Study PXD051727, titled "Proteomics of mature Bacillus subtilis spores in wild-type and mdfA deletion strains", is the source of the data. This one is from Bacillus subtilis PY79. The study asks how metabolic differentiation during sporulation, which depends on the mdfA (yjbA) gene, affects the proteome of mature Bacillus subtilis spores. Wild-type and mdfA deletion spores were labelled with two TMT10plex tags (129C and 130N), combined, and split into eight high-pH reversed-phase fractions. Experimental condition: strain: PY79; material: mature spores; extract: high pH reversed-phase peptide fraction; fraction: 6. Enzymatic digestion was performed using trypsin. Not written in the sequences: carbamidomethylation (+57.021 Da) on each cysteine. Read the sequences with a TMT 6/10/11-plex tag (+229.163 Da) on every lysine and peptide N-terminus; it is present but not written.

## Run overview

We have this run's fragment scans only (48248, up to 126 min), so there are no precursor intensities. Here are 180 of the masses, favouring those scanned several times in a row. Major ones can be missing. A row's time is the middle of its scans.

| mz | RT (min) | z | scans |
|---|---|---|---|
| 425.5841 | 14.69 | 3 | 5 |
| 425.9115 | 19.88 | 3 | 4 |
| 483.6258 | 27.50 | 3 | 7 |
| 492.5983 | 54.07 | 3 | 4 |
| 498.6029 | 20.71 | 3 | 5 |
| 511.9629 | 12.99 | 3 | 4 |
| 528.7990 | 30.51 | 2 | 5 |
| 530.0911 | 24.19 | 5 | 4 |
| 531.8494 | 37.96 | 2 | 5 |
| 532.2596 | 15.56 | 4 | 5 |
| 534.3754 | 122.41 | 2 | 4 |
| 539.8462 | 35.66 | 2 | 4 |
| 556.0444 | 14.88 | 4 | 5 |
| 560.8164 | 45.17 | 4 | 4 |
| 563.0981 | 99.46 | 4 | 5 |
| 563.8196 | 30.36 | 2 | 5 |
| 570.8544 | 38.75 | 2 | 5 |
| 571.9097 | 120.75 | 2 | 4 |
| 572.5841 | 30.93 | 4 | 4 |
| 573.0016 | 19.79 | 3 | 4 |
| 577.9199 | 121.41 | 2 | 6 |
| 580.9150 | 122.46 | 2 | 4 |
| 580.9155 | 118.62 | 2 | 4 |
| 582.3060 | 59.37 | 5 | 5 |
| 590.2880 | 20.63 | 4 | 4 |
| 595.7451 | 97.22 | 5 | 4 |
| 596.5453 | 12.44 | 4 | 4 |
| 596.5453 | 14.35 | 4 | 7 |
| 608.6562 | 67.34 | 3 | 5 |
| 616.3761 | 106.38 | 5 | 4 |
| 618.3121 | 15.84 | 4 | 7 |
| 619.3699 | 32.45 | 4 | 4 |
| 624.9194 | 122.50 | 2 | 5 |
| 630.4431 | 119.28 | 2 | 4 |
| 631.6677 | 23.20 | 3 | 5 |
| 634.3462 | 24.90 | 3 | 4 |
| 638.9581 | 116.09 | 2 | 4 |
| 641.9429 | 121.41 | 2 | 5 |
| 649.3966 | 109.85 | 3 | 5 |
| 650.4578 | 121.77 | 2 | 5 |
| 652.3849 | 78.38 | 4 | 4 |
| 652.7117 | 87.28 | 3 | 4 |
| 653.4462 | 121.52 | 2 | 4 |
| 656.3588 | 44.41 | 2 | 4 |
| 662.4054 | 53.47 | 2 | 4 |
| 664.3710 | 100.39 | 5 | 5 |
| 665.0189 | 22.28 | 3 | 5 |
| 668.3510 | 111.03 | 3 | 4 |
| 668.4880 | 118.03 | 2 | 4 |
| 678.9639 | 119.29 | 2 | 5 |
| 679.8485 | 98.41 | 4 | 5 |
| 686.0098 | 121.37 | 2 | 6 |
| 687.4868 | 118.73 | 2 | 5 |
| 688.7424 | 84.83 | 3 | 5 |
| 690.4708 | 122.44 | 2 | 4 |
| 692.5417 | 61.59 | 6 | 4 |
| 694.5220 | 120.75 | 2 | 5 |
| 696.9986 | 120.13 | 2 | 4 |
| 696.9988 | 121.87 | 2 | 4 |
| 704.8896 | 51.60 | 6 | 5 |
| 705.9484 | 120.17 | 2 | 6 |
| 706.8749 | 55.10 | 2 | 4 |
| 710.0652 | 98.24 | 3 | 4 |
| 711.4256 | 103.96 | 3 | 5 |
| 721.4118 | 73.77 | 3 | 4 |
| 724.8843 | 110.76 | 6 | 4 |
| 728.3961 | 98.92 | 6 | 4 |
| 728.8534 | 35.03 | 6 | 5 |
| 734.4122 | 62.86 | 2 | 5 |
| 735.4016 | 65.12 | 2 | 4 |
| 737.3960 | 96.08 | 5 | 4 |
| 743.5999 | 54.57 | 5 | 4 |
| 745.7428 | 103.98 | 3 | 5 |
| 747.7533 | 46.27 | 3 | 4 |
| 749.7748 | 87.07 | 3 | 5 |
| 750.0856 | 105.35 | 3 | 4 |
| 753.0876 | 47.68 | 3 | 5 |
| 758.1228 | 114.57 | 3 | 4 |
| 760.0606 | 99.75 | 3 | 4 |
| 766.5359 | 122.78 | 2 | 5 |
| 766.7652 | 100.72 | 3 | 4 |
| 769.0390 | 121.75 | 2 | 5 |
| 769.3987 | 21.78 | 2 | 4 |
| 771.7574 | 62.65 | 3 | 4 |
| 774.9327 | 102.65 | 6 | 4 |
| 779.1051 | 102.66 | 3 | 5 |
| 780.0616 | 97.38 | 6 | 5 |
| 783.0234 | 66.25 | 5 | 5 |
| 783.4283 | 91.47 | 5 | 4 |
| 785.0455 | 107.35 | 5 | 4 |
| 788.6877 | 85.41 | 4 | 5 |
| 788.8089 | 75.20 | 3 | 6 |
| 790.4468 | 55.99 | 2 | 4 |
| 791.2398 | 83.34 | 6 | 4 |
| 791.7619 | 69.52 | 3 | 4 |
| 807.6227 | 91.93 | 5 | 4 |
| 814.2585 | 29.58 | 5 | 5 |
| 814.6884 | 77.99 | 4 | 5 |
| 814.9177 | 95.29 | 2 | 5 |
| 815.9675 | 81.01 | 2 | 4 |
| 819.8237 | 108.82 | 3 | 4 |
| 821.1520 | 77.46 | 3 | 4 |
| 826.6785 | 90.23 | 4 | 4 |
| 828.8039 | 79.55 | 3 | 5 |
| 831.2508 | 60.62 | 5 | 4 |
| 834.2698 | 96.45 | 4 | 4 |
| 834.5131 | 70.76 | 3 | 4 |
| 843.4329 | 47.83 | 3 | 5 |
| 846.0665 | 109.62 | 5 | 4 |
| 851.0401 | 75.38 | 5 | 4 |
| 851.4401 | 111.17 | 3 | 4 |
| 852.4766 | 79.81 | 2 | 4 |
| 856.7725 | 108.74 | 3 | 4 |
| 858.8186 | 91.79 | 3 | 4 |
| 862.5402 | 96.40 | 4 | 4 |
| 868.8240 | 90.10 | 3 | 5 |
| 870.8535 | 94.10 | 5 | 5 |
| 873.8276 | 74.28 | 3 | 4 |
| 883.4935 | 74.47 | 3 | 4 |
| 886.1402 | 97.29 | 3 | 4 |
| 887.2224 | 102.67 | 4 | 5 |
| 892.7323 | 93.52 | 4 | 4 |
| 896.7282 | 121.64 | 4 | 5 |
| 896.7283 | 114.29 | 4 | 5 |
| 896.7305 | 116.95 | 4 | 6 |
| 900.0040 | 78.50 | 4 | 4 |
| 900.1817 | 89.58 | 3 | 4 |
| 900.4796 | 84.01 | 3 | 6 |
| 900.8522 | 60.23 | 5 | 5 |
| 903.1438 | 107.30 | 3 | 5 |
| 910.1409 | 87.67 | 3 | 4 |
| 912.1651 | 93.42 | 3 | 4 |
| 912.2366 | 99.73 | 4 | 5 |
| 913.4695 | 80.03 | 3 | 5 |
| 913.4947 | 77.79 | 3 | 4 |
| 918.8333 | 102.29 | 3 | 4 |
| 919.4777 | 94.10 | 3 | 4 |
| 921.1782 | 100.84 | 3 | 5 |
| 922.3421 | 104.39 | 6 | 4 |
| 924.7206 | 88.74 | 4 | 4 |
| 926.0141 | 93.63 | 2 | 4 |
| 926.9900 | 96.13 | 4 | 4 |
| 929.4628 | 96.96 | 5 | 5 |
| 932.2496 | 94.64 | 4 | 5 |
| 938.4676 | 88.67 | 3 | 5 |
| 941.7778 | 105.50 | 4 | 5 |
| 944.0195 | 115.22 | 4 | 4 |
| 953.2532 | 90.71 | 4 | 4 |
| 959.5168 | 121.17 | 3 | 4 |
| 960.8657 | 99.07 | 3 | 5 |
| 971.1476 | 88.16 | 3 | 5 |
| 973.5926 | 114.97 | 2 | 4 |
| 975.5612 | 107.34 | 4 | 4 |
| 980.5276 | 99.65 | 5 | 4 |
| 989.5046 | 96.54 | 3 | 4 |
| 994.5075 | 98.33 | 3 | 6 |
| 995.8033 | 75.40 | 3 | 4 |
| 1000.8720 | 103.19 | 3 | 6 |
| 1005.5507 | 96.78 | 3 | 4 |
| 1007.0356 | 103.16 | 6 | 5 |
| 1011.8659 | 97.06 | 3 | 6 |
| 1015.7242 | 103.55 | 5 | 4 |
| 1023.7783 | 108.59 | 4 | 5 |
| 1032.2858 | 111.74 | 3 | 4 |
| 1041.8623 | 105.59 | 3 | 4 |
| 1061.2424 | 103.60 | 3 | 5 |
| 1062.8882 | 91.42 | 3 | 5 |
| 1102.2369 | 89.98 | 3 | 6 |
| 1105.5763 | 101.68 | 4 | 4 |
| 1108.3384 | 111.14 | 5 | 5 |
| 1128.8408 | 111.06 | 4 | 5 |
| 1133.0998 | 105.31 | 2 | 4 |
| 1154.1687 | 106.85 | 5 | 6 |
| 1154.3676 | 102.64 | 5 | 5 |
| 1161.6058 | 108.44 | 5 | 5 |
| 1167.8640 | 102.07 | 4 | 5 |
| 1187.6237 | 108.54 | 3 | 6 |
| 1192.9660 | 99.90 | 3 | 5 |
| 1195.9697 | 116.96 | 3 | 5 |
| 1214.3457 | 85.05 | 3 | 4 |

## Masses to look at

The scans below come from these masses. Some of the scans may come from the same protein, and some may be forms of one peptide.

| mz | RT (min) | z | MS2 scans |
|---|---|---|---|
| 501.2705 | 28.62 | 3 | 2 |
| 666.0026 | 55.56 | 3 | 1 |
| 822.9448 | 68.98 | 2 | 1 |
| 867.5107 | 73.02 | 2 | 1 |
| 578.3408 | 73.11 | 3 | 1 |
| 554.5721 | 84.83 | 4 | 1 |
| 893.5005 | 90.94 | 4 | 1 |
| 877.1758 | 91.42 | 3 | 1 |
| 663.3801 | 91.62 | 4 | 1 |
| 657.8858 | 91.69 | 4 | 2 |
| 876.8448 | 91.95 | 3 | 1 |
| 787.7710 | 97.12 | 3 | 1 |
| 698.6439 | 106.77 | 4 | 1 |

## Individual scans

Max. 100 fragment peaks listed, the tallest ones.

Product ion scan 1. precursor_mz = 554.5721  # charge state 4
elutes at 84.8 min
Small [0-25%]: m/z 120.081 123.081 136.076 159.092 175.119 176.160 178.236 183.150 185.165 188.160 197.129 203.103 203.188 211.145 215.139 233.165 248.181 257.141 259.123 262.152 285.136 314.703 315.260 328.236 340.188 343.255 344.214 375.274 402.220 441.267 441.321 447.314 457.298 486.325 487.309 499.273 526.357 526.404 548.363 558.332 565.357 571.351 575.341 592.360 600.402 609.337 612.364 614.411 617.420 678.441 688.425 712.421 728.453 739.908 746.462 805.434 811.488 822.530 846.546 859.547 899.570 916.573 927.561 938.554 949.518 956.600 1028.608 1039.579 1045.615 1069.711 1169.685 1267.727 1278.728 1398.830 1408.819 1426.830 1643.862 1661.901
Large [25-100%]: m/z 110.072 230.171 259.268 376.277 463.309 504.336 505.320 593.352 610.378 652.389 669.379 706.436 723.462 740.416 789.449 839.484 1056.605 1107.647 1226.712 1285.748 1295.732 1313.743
Peak assignments: y1 +K (376.28), y2 +E (505.32), y3 +F (652.39), y4 +H (789.45), b3²⁺ +RLE (314.70), b5 +LW (927.56), b6 +E (1056.61), b7 +I (1169.69), b8 +G (1226.71), b9 +S (1313.74), b10 +L (1426.83), y2-H2O (487.31), b6-NH3 (1039.58), b9-H2O (1295.73), b10-H2O (1408.82), a3 (600.40), a5 (899.57), a6 (1028.61), a9 (1285.75), a10 (1398.83), int. HF-CO (257.14), int. HF (285.14), immonium H (110.07), immonium F (120.08), immonium W (159.09), cleaved tag (230.17)
Likeliest peptide: RLELWEIGSLHFEK
Match probability: 0.99

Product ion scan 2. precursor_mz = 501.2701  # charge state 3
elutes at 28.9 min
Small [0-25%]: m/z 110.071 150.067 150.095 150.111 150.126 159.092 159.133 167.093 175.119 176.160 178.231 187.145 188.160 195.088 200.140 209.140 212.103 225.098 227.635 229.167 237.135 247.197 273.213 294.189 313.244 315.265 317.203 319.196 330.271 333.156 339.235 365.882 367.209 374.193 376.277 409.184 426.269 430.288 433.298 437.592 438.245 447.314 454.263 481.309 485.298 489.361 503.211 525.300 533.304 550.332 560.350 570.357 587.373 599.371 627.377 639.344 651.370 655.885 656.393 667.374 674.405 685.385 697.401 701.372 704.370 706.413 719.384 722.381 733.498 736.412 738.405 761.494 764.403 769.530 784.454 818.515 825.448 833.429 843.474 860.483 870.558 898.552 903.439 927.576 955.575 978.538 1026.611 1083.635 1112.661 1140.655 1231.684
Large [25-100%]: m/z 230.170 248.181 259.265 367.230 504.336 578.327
Peak assignments: y1 +K (376.28), y2 +A (447.31), y3 +G (504.34), y4 +M(ox) (651.37), y5 +S (738.41), b1 +H (367.23), b3 +PN (578.33), b4 +W (764.40), y2-NH3 (430.29), y4-CH4SO (587.37), y5-CH4SO (674.41), y6-CH4SO (860.48), b4-NH3²⁺ (374.19), b5-H2O (833.43), a1 (339.24), a3 (550.33), a4 (736.41), immonium H (110.07), immonium W (159.09), cleaved tag (230.17)
Likeliest peptide: HPNWSM(ox)GAK
Match probability: 0.99

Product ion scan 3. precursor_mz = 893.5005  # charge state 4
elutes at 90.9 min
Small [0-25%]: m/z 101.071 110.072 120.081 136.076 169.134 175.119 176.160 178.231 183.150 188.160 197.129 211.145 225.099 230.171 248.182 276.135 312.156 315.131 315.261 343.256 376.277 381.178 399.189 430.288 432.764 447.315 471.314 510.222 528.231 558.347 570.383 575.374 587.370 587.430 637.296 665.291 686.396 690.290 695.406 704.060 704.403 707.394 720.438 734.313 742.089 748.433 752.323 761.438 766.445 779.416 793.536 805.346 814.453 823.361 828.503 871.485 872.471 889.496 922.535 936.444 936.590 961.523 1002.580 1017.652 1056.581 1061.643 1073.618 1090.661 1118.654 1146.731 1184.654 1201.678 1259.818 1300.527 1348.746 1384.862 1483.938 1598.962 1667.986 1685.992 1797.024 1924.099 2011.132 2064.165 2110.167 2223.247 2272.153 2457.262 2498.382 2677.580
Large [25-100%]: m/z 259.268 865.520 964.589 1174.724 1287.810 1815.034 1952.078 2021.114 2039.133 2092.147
Peak assignments: y1 +K (376.28), y2 +A (447.32), y3 +Q (575.37), y5 +GE (761.44), y6 +Q (889.50), y7 +L (1002.58), y8 +A (1073.62), y9 +Q (1201.68), y10 +F (1348.75), b1 +K (587.43), b3 +YD (865.52), b4 +V (964.59), b5 +P (1061.64), b6 +L (1174.72), b7 +L (1287.81), b8 +P (1384.86), b9 +V (1483.94), b10 +D (1598.96), b11 +S (1685.99), b12 +E (1815.03), b13 +H (1952.08), b14 +S (2039.13), b15 +A (2110.17), b15³⁺ (704.06), b16 +I (2223.25), b18 +FQ (2498.38), y2-NH3 (430.29), y3-NH3 (558.35), y6-H2O (871.49), y6-NH3 (872.47), y9-NH3 (1184.65), b11-H2O (1667.99), b12-H2O (1797.02), b14-H2O (2021.11), b15-H2O (2092.15), a4 (936.59), a6 (1146.73), a7 (1259.82), a13 (1924.10), a14 (2011.13), int. VP-CO (169.13), int. PL-CO (183.15), int. VP (197.13), int. PL (211.15), int. HS (225.10), int. FQ (276.14), int. DVP (312.16), int. QGE (315.13), int. PVDS (399.19), int. PVDSE (528.23), int. PVDSEH (665.29), immonium Q (101.07), immonium H (110.07), immonium F (120.08), immonium Y (136.08), cleaved tag (230.17)
Likeliest peptide: KYDVPLLPVDSEHSAIFQALQGEQAK
Match probability: 0.99

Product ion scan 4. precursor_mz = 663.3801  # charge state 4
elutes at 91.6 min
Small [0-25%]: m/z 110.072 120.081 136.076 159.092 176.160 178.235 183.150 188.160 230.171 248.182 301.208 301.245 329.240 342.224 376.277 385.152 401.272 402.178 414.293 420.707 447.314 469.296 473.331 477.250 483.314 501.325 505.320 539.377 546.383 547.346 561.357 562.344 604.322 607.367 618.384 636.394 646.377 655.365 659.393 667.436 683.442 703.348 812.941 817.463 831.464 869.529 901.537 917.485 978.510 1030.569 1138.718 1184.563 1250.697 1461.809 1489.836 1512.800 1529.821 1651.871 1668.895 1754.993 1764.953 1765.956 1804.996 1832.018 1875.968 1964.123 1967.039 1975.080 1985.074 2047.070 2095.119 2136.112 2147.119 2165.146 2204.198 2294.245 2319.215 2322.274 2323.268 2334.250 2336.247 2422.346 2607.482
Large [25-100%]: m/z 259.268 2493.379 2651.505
Peak assignments: y1 +K (376.28), y2 +A (447.31), y3 +D (562.34), y4 +P (659.39), y6 +PL (869.53), y8 +RL (1138.72), y18 (2322.27), b1 +V (329.24), b3 +PI (539.38), b4 +Q (667.44), b6 +YA (901.54), b11 (1512.80), b12 +R (1668.90), b17 (2204.20), y15-NH3 (1967.04), y16-NH3 (2095.12), b12-NH3 (1651.87), b13-NH3 (1764.95), b15-NH3 (1975.08), a1 (301.25), immonium Y (136.08), cleaved tag (230.17), b13-NH3 iso1 (1765.96)
Likeliest peptide: VPIQYALTYPDRLPLPDAK plus a sodium ion in place of a proton (+21.982 Da), site not determined
Match probability: 0.90

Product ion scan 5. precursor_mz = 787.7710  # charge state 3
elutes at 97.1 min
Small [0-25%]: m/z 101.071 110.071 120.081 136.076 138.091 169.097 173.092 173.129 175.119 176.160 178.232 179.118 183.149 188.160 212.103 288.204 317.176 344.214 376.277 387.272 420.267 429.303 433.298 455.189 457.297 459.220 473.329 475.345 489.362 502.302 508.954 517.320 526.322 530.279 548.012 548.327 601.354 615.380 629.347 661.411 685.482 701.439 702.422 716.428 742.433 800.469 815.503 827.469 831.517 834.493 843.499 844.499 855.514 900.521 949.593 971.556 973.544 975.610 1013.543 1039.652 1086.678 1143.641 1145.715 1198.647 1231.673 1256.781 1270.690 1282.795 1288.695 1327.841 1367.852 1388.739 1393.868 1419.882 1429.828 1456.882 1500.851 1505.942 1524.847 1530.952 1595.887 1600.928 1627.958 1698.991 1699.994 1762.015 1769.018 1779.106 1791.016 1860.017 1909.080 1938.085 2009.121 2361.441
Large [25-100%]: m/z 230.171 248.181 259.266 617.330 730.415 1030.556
Peak assignments: y1 +R (175.12), y2 +L (288.20), y3 +V (387.27), y4 +D (502.30), y5 +L (615.38), y6 +T (716.43), y7 +Q (844.50), y9 +GE (1030.56), y10 +I (1143.64), y13 +TGS (1388.74), b1 +N (344.21), b2 +I (457.30), b3 +C (617.33), b4 +L (730.42), b5 +L (843.50), b6 +G (900.52), b7 +A (971.56), y7-NH3 (827.47), b10-H2O (1198.65), a2 (429.30), a4 (702.42), a5 (815.50), immonium Q (101.07), cleaved tag (230.17)
Likeliest peptide: NICLLGATGSIGEQTLDVLR as its M+2 isotope
Match probability: 0.99

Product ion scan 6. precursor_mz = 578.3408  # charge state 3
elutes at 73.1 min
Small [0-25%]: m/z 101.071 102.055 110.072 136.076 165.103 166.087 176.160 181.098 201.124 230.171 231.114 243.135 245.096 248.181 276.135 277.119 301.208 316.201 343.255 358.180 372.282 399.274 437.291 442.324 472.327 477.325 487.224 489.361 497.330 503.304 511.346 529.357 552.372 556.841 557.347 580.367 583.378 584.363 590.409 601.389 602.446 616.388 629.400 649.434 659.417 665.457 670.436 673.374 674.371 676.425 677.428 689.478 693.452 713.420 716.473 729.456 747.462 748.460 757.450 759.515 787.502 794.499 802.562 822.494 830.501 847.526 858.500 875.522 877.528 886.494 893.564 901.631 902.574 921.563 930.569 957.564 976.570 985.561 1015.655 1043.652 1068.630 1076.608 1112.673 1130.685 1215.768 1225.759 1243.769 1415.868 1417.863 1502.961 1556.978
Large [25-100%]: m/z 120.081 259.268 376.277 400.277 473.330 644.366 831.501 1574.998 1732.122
Peak assignments: y1 +K (376.28), y2 +P (473.33), y3 +Q (601.39), y4 +F (748.46), y5 +V (847.53), y6 +E (976.57), b1 +A (301.21), b2 +V (400.28), b3 +P (497.33), b4 +M(ox) (644.37), b5 +I (757.45), b6 +E (886.49), b7 +V (985.56), y3-H2O (583.38), y3-NH3 (584.36), y5-NH3 (830.50), b4-CH4SO (580.37), b5-CH4SO (693.45), b6-CH4SO (822.49), b7-CH4SO (921.56), b8-CH4SO (1068.63), a2 (372.28), a5 (729.46), a6 (858.50), a7 (957.56), int. IE (243.14), int. PM(ox) (245.10), int. FQ (276.14), int. PM(ox)I (358.18), int. PM(ox)IE (487.22), immonium Q (101.07), immonium E (102.06), immonium F (120.08), cleaved tag (230.17)
Likeliest peptide: AVPM(ox)IEVFQPK
Match probability: 0.99
Likely interfering peptide: LVSFAQQNM(ox)GGGQF (3+), giving y1 (166.09), b2 (442.32), b3 (529.36), b4 (676.43), b5 (747.46), b6 (875.52)

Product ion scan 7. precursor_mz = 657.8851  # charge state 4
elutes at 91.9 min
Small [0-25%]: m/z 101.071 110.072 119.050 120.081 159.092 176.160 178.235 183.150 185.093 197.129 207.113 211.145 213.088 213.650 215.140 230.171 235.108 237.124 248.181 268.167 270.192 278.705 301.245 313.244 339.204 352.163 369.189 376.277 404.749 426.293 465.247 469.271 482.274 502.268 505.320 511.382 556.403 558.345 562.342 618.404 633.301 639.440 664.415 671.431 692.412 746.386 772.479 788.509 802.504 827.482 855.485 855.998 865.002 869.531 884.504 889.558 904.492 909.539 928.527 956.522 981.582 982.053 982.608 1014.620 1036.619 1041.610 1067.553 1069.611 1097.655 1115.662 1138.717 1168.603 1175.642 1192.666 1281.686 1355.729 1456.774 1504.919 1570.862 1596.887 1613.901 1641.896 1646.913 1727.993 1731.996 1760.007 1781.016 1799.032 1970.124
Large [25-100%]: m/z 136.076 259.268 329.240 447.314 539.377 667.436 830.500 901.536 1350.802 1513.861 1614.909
Relative to scan 4, this peptide measures about 21.98 Da lighter. Shared peaks include scan 4's b3, b4, b6, y1, y2, y3, y6 and y8. Moved by the same mass: scan 4's b12 to 1646.91.
Peak assignments: y1 +K (376.28), y2 +A (447.31), y3 +D (562.34), y5 +LP (772.48), y6 +P (869.53), y7 +L (982.61), y8 +R (1138.72), y10 +PD (1350.80), y11 +Y (1513.86), y12 +T (1614.91), y13 +L (1727.99), y14 +A (1799.03), b1 +V (329.24), b2 +P (426.29), b3 +I (539.38), b4 +Q (667.44), b5 +Y (830.50), b6 +A (901.54), b7 +L (1014.62), b8 +T (1115.66), b12 (1646.91), b13 +L (1760.01), b15 +PL (1970.12), y12-H2O (1596.89), y14-H2O (1781.02), b6-NH3 (884.50), b8-H2O (1097.66), a1 (301.25), a3 (511.38), a4 (639.44), a5 (802.50), a13 (1732.00), int. PI-CO (183.15), int. PD-CO (185.09), int. LT-H2O (197.13), int. YA-CO (207.11), int. PI (211.15), int. PD (213.09), int. LT (215.14), int. YA (235.11), int. RL (270.19), int. PIQ (339.20), int. PDR (369.19), int. PDRL (482.27), int. PIQY (502.27), int. PDRLPL (692.41), immonium Q (101.07), immonium Y (136.08), cleaved tag (230.17)
Likeliest peptide: VPIQYALTYPDRLPLPDAK
Match probability: 0.99

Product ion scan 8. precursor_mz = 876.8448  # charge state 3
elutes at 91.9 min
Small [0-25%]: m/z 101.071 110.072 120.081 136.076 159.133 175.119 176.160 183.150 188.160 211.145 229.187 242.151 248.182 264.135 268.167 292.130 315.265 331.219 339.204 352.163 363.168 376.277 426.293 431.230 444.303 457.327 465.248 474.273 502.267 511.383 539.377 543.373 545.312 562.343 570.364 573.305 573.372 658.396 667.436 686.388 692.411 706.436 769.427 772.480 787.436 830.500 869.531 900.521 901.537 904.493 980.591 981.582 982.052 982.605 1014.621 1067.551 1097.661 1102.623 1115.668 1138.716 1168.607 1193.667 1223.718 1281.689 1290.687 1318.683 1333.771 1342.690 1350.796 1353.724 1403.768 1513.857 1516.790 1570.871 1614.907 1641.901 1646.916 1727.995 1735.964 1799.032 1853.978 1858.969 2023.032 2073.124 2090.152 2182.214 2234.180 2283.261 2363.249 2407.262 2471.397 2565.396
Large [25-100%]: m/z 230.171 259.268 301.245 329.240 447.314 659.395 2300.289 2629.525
The same neutral mass as scan 7, at another charge and at about the same time. The peaks in common include scan 7's y5, y6, y8, y10, y11, y12, y13 and y14.
Peak assignments: y1 +K (376.28), y2 +A (447.31), y3 +D (562.34), y4 +P (659.40), y5 +L (772.48), y6 +P (869.53), y8 +RL (1138.72), y10 +PD (1350.80), y11 +Y (1513.86), y12 +T (1614.91), y13 +L (1728.00), y14 +A (1799.03), y16 +QY (2090.15), y18 +PI (2300.29), b1 +V (329.24), b2 +P (426.29), b3 +I (539.38), b4 +Q (667.44), b5 +Y (830.50), b6 +A (901.54), b7 +L (1014.62), b8 +T (1115.67), b12 (1646.92), b17 (2182.21), y3-NH3 (545.31), y10-NH3 (1333.77), y16-NH3 (2073.12), y18-NH3 (2283.26), b8-H2O (1097.66), a1 (301.25), a3 (511.38), int. PI-CO (183.15), int. PI (211.15), int. IQ (242.15), int. QY-CO (264.14), int. QY (292.13), int. PIQ (339.20), int. QYA (363.17), int. PIQY (502.27), int. PIQYA (573.31), int. PIQYAL (686.39), int. PDRLPL (692.41), immonium Q (101.07), immonium Y (136.08), cleaved tag (230.17)
Likeliest peptide: VPIQYALTYPDRLPLPDAK
Match probability: 0.99

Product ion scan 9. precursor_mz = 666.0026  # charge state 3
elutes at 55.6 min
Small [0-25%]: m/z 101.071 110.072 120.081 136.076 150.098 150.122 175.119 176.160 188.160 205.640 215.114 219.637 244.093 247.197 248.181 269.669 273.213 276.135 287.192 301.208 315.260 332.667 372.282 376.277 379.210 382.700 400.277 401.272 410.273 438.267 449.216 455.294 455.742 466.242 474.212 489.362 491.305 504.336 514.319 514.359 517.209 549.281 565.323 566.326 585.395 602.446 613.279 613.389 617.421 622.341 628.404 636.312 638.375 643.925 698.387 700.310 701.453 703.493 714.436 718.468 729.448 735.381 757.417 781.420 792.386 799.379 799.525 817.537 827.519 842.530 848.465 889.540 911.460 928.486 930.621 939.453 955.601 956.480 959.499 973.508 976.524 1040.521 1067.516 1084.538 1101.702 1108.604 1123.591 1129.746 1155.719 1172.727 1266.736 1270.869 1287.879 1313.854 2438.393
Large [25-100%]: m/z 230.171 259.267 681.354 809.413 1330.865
Peak assignments: y1 +R (175.12), y3 +FG (379.21), y4 +S (466.24), y5 +M(ox) (613.28), y6 +S (700.31), y7 +V (799.38), y9 +QL (1040.52), b1 +A (301.21), b2 +H (438.27), b2²⁺ (219.64), b3 +Q (566.33), b4 +D (681.35), b5 +Q (809.41), b6 +F (956.48), b7 +Q (1084.54), y2-NH3 (215.11), y4-NH3 (449.22), y5-CH4SO (549.28), y6-CH4SO (636.31), y7-CH4SO (735.38), y8-CH4SO (848.47), y9-CH4SO (976.52), y10-CH4SO (1123.59), b4-NH3²⁺ (332.67), b5-NH3 (792.39), b6-NH3 (939.45), b7-NH3 (1067.52), a1 (273.21), a2 (410.27), a5 (781.42), a6 (928.49), immonium Q (101.07), immonium H (110.07), immonium F (120.08), cleaved tag (230.17)
Likeliest peptide: AHQDQFQLVSM(ox)SFGR
Match probability: 0.99

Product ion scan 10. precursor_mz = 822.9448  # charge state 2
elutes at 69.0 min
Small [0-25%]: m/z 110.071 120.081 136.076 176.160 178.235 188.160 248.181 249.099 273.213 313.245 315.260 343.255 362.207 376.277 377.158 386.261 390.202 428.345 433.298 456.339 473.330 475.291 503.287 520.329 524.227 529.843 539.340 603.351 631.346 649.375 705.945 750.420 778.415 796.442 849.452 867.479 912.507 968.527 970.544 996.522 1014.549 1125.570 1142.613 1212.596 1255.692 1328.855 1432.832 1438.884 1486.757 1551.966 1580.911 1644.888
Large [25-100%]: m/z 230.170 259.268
Peak assignments: y1 +K (376.28), y2 +G (433.30), y3 +S (520.33), y4 +E (649.38), y5 +F (796.44), y6 +A (867.48), y7 +F (1014.55), y8 +Q (1142.61), y9 +L (1255.69), b1 +C (390.20), b2 +L (503.29), b3 +Q (631.35), b4 +F (778.42), b5 +A (849.45), b6 +F (996.52), b7 +E (1125.57), b8 +S (1212.60), a1 (362.21), a2 (475.29), a3 (603.35), a4 (750.42), a6 (968.53), precursor (1644.89), immonium F (120.08), cleaved tag (230.17)
Likeliest peptide: CLQFAFESGK
Match probability: 0.99

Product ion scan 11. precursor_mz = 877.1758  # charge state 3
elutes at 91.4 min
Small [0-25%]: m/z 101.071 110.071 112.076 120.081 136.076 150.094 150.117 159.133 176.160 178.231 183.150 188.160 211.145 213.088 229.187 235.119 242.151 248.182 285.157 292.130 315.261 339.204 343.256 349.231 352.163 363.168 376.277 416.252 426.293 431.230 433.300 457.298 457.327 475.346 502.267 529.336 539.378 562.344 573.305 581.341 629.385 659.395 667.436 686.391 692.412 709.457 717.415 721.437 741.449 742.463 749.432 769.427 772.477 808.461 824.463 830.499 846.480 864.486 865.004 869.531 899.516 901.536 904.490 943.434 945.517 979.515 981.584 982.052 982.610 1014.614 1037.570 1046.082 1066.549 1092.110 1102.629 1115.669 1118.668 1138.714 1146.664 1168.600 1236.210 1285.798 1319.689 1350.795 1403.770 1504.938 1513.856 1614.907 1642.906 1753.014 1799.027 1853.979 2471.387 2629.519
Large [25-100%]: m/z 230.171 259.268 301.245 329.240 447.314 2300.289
Peak assignments: y1 +K (376.28), y2 +A (447.31), y3 +D (562.34), y4 +P (659.40), y5 +L (772.48), y6 +P (869.53), y7 +L (982.61), y8 +R (1138.71), y10 +PD (1350.80), y11 +Y (1513.86), y12 +T (1614.91), y14 +AL (1799.03), y18 (2300.29), b1 +V (329.24), b2 +P (426.29), b3 +I (539.38), b4 +Q (667.44), b5 +Y (830.50), b6 +A (901.54), b7 +L (1014.61), b8 +T (1115.67), a1 (301.25), int. PIQ (339.20), int. QYA (363.17), int. PIQY (502.27), int. PIQYA (573.31), int. PIQYAL (686.39), int. PDRLPL (692.41), immonium Q (101.07), immonium Y (136.08), cleaved tag (230.17)
Likeliest peptide: VPIQYALTYPDRLPLPDAK as its M+1 isotope
Match probability: 0.99

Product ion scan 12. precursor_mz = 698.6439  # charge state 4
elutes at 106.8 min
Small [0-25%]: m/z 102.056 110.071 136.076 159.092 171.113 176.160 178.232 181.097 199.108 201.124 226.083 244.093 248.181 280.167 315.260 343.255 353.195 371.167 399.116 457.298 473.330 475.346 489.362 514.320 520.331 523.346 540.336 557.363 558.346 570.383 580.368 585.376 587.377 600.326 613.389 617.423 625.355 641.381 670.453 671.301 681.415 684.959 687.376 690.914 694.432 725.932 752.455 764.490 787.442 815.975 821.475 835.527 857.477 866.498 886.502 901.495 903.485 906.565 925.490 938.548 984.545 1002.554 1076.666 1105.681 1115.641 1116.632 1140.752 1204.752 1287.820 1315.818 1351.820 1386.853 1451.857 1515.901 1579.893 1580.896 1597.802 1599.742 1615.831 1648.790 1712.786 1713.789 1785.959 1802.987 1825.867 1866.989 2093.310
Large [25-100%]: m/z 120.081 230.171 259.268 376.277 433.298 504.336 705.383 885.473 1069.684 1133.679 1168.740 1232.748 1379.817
Peak assignments: y1 +K (376.28), y2 +G (433.30), y3 +A (504.34), y4 +L (617.42), y5 +F (764.49), y6 +A (835.53), y7 +A (906.57), y9 +AV (1076.67), b1 +I (343.26), b3 +GG (457.30), b4 +T (558.35), b5 +M(ox) (705.38), b7 +PT (903.49), b8 +V (1002.55), b9 +L (1115.64), b14 (1615.83), y16-NH3²⁺ (886.50), b4-H2O (540.34), b5-CH4SO (641.38), b5-H2O (687.38), b7-H2O (885.47), b8-CH4SO (938.55), b8-H2O (984.55), b14-H2O (1597.80), b17-H2O (1866.99), a1 (315.26), immonium E (102.06), immonium F (120.08), cleaved tag (230.17)
Likeliest peptide: IGGTM(ox)PTVLNAAN(deam)EVAVAAFLAGK as its M+1 isotope
Match probability: 0.50
Runners-up: IGGTM(ox)PTVLN(deam)AANEVAVAAFLAGK as its M+1 isotope (0.40)

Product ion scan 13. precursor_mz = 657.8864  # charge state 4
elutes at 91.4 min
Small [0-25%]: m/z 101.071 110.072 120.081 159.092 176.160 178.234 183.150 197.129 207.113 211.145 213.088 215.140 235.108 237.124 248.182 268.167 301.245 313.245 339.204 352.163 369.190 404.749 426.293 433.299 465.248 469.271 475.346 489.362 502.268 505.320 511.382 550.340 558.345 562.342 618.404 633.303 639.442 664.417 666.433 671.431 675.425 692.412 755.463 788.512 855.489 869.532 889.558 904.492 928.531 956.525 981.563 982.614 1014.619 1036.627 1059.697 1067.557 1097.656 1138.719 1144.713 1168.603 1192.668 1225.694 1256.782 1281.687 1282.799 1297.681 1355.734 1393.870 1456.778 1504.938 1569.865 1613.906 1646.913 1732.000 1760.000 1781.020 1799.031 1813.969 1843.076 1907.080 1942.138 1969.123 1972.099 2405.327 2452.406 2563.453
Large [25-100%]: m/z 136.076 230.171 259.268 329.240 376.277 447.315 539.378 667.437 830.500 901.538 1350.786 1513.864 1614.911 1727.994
The same neutral mass as scan 8, at another charge. The peaks in common include scan 8's y2, y3, y6, y8, y11, y12, y13 and y14.
Peak assignments: y1 +K (376.28), y2 +A (447.32), y3 +D (562.34), y6 +PLP (869.53), y7 +L (982.61), y8 +R (1138.72), y11 +YPD (1513.86), y12 +T (1614.91), y13 +L (1727.99), y14 +A (1799.03), b1 +V (329.24), b2 +P (426.29), b3 +I (539.38), b4 +Q (667.44), b5 +Y (830.50), b6 +A (901.54), b7 +L (1014.62), b12 (1646.91), b13 +L (1760.00), y13-H2O²⁺ (855.49), y14-H2O (1781.02), b8-H2O (1097.66), a1 (301.25), a3 (511.38), a4 (639.44), a13 (1732.00), int. PI-CO (183.15), int. LT-H2O (197.13), int. YA-CO (207.11), int. PI (211.15), int. PD (213.09), int. LT (215.14), int. YA (235.11), int. PIQ (339.20), int. PDR (369.19), int. PIQY (502.27), int. PDRLPL (692.41), immonium Q (101.07), immonium Y (136.08), cleaved tag (230.17)
Likeliest peptide: VPIQYALTYPDRLPLPDAK
Match probability: 0.95

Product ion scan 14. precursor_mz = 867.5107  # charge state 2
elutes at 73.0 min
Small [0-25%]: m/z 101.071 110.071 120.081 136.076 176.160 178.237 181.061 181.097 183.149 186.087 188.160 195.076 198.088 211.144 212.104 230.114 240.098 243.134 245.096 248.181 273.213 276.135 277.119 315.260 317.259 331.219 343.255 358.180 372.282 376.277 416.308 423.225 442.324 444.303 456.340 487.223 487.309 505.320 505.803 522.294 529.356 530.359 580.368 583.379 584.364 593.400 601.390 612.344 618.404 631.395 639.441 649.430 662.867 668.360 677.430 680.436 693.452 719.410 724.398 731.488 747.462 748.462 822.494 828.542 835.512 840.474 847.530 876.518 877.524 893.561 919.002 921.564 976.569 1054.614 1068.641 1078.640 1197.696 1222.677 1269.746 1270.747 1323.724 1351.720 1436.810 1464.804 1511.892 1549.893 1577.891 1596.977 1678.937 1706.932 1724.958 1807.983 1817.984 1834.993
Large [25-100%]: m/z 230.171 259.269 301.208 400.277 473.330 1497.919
Peak assignments: y1 +K (376.28), y2 +P (473.33), y3 +Q (601.39), y4 +F (748.46), y5 +V (847.53), y6 +E (976.57), b1 +A (301.21), b2 +V (400.28), y3-H2O (583.38), y3-NH3 (584.36), y9-CH4SO (1269.75), b4-CH4SO (580.37), b5-CH4SO (693.45), b6-CH4SO (822.49), b7-CH4SO (921.56), a1 (273.21), a2 (372.28), int. PM(ox)I (358.18), int. PM(ox)IE (487.22), immonium Q (101.07), immonium F (120.08), cleaved tag (230.17), y9-CH4SO iso1 (1270.75)
Likeliest peptide: AVPM(ox)IEVFQPK as its M+1 isotope
Match probability: 0.99

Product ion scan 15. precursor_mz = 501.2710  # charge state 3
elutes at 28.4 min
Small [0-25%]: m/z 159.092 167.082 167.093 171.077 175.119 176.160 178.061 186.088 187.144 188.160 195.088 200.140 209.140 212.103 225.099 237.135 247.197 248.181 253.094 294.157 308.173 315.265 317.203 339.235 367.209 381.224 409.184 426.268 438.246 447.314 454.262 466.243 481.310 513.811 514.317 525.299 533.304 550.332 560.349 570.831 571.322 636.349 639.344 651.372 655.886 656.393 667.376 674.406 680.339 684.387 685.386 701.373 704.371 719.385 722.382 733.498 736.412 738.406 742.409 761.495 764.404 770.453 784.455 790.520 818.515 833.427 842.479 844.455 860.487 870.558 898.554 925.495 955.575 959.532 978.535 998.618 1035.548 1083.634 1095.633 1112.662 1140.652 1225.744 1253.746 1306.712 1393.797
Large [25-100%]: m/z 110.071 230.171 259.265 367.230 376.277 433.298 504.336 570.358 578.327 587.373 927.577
The same precursor as scan 2. The peaks in common include that scan's b1, b3, b4, y1, y2, y3, y4 and y5.
Peak assignments: y1 +K (376.28), y2 +A (447.31), y3 +G (504.34), y4 +M(ox) (651.37), y5 +S (738.41), b1 +H (367.23), b3 +PN (578.33), b4 +W (764.40), y4-CH4SO (587.37), y5-CH4SO (674.41), y6-CH4SO (860.49), b5-H2O (833.43), a1 (339.24), a3 (550.33), a4 (736.41), immonium H (110.07), immonium W (159.09), cleaved tag (230.17)
Likeliest peptide: HPNWSM(ox)GAK
Match probability: 0.99
Likely interfering peptide: SHANIGTIGHVDHGK (4+), giving y2 (433.30), b2 (454.26), b3 (525.30), y3 (570.36), b4 (639.34), y4 (685.39), y5 (784.46), y7 (978.54)

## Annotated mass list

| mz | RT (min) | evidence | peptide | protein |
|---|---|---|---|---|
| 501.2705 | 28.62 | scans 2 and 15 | HPNWSM(ox)GAK | dxr |
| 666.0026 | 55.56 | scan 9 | AHQDQFQLVSM(ox)SFGR | dxr |
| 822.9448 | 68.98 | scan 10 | CLQFAFESGK | dxr |
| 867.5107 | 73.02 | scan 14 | AVPM(ox)IEVFQPK as its M+1 isotope | dxr |
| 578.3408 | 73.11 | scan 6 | AVPM(ox)IEVFQPK | dxr |
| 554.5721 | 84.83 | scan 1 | RLELWEIGSLHFEK | dxr |
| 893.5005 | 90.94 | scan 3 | KYDVPLLPVDSEHSAIFQALQGEQAK | dxr |
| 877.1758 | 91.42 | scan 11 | VPIQYALTYPDRLPLPDAK as its M+1 isotope | dxr |
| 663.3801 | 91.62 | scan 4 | VPIQYALTYPDRLPLPDAK with a sodium ion in place of a proton (+21.982 Da); the site is not settled | dxr |
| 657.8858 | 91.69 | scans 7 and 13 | VPIQYALTYPDRLPLPDAK | dxr |
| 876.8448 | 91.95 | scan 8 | VPIQYALTYPDRLPLPDAK | dxr |
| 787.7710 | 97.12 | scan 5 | NICLLGATGSIGEQTLDVLR as its M+2 isotope | dxr |
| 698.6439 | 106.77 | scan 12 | IGGTM(ox)PTVLNAAN(deam)EVAVAAFLAGK as its M+1 isotope (uncertain) | dxr |

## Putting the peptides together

- Scans 1, 2, 3, 4, 5, 6, 7, 8, 9, 10, 11, 12, 13, 14 and 15: 9 peptides of 1-deoxy-D-xylulose 5-phosphate reductoisomerase (dxr, O31753). These scans cover residues 3-37, 42-52, 139-164, 197-205, 266-298 and 306-339 of its 383 residues.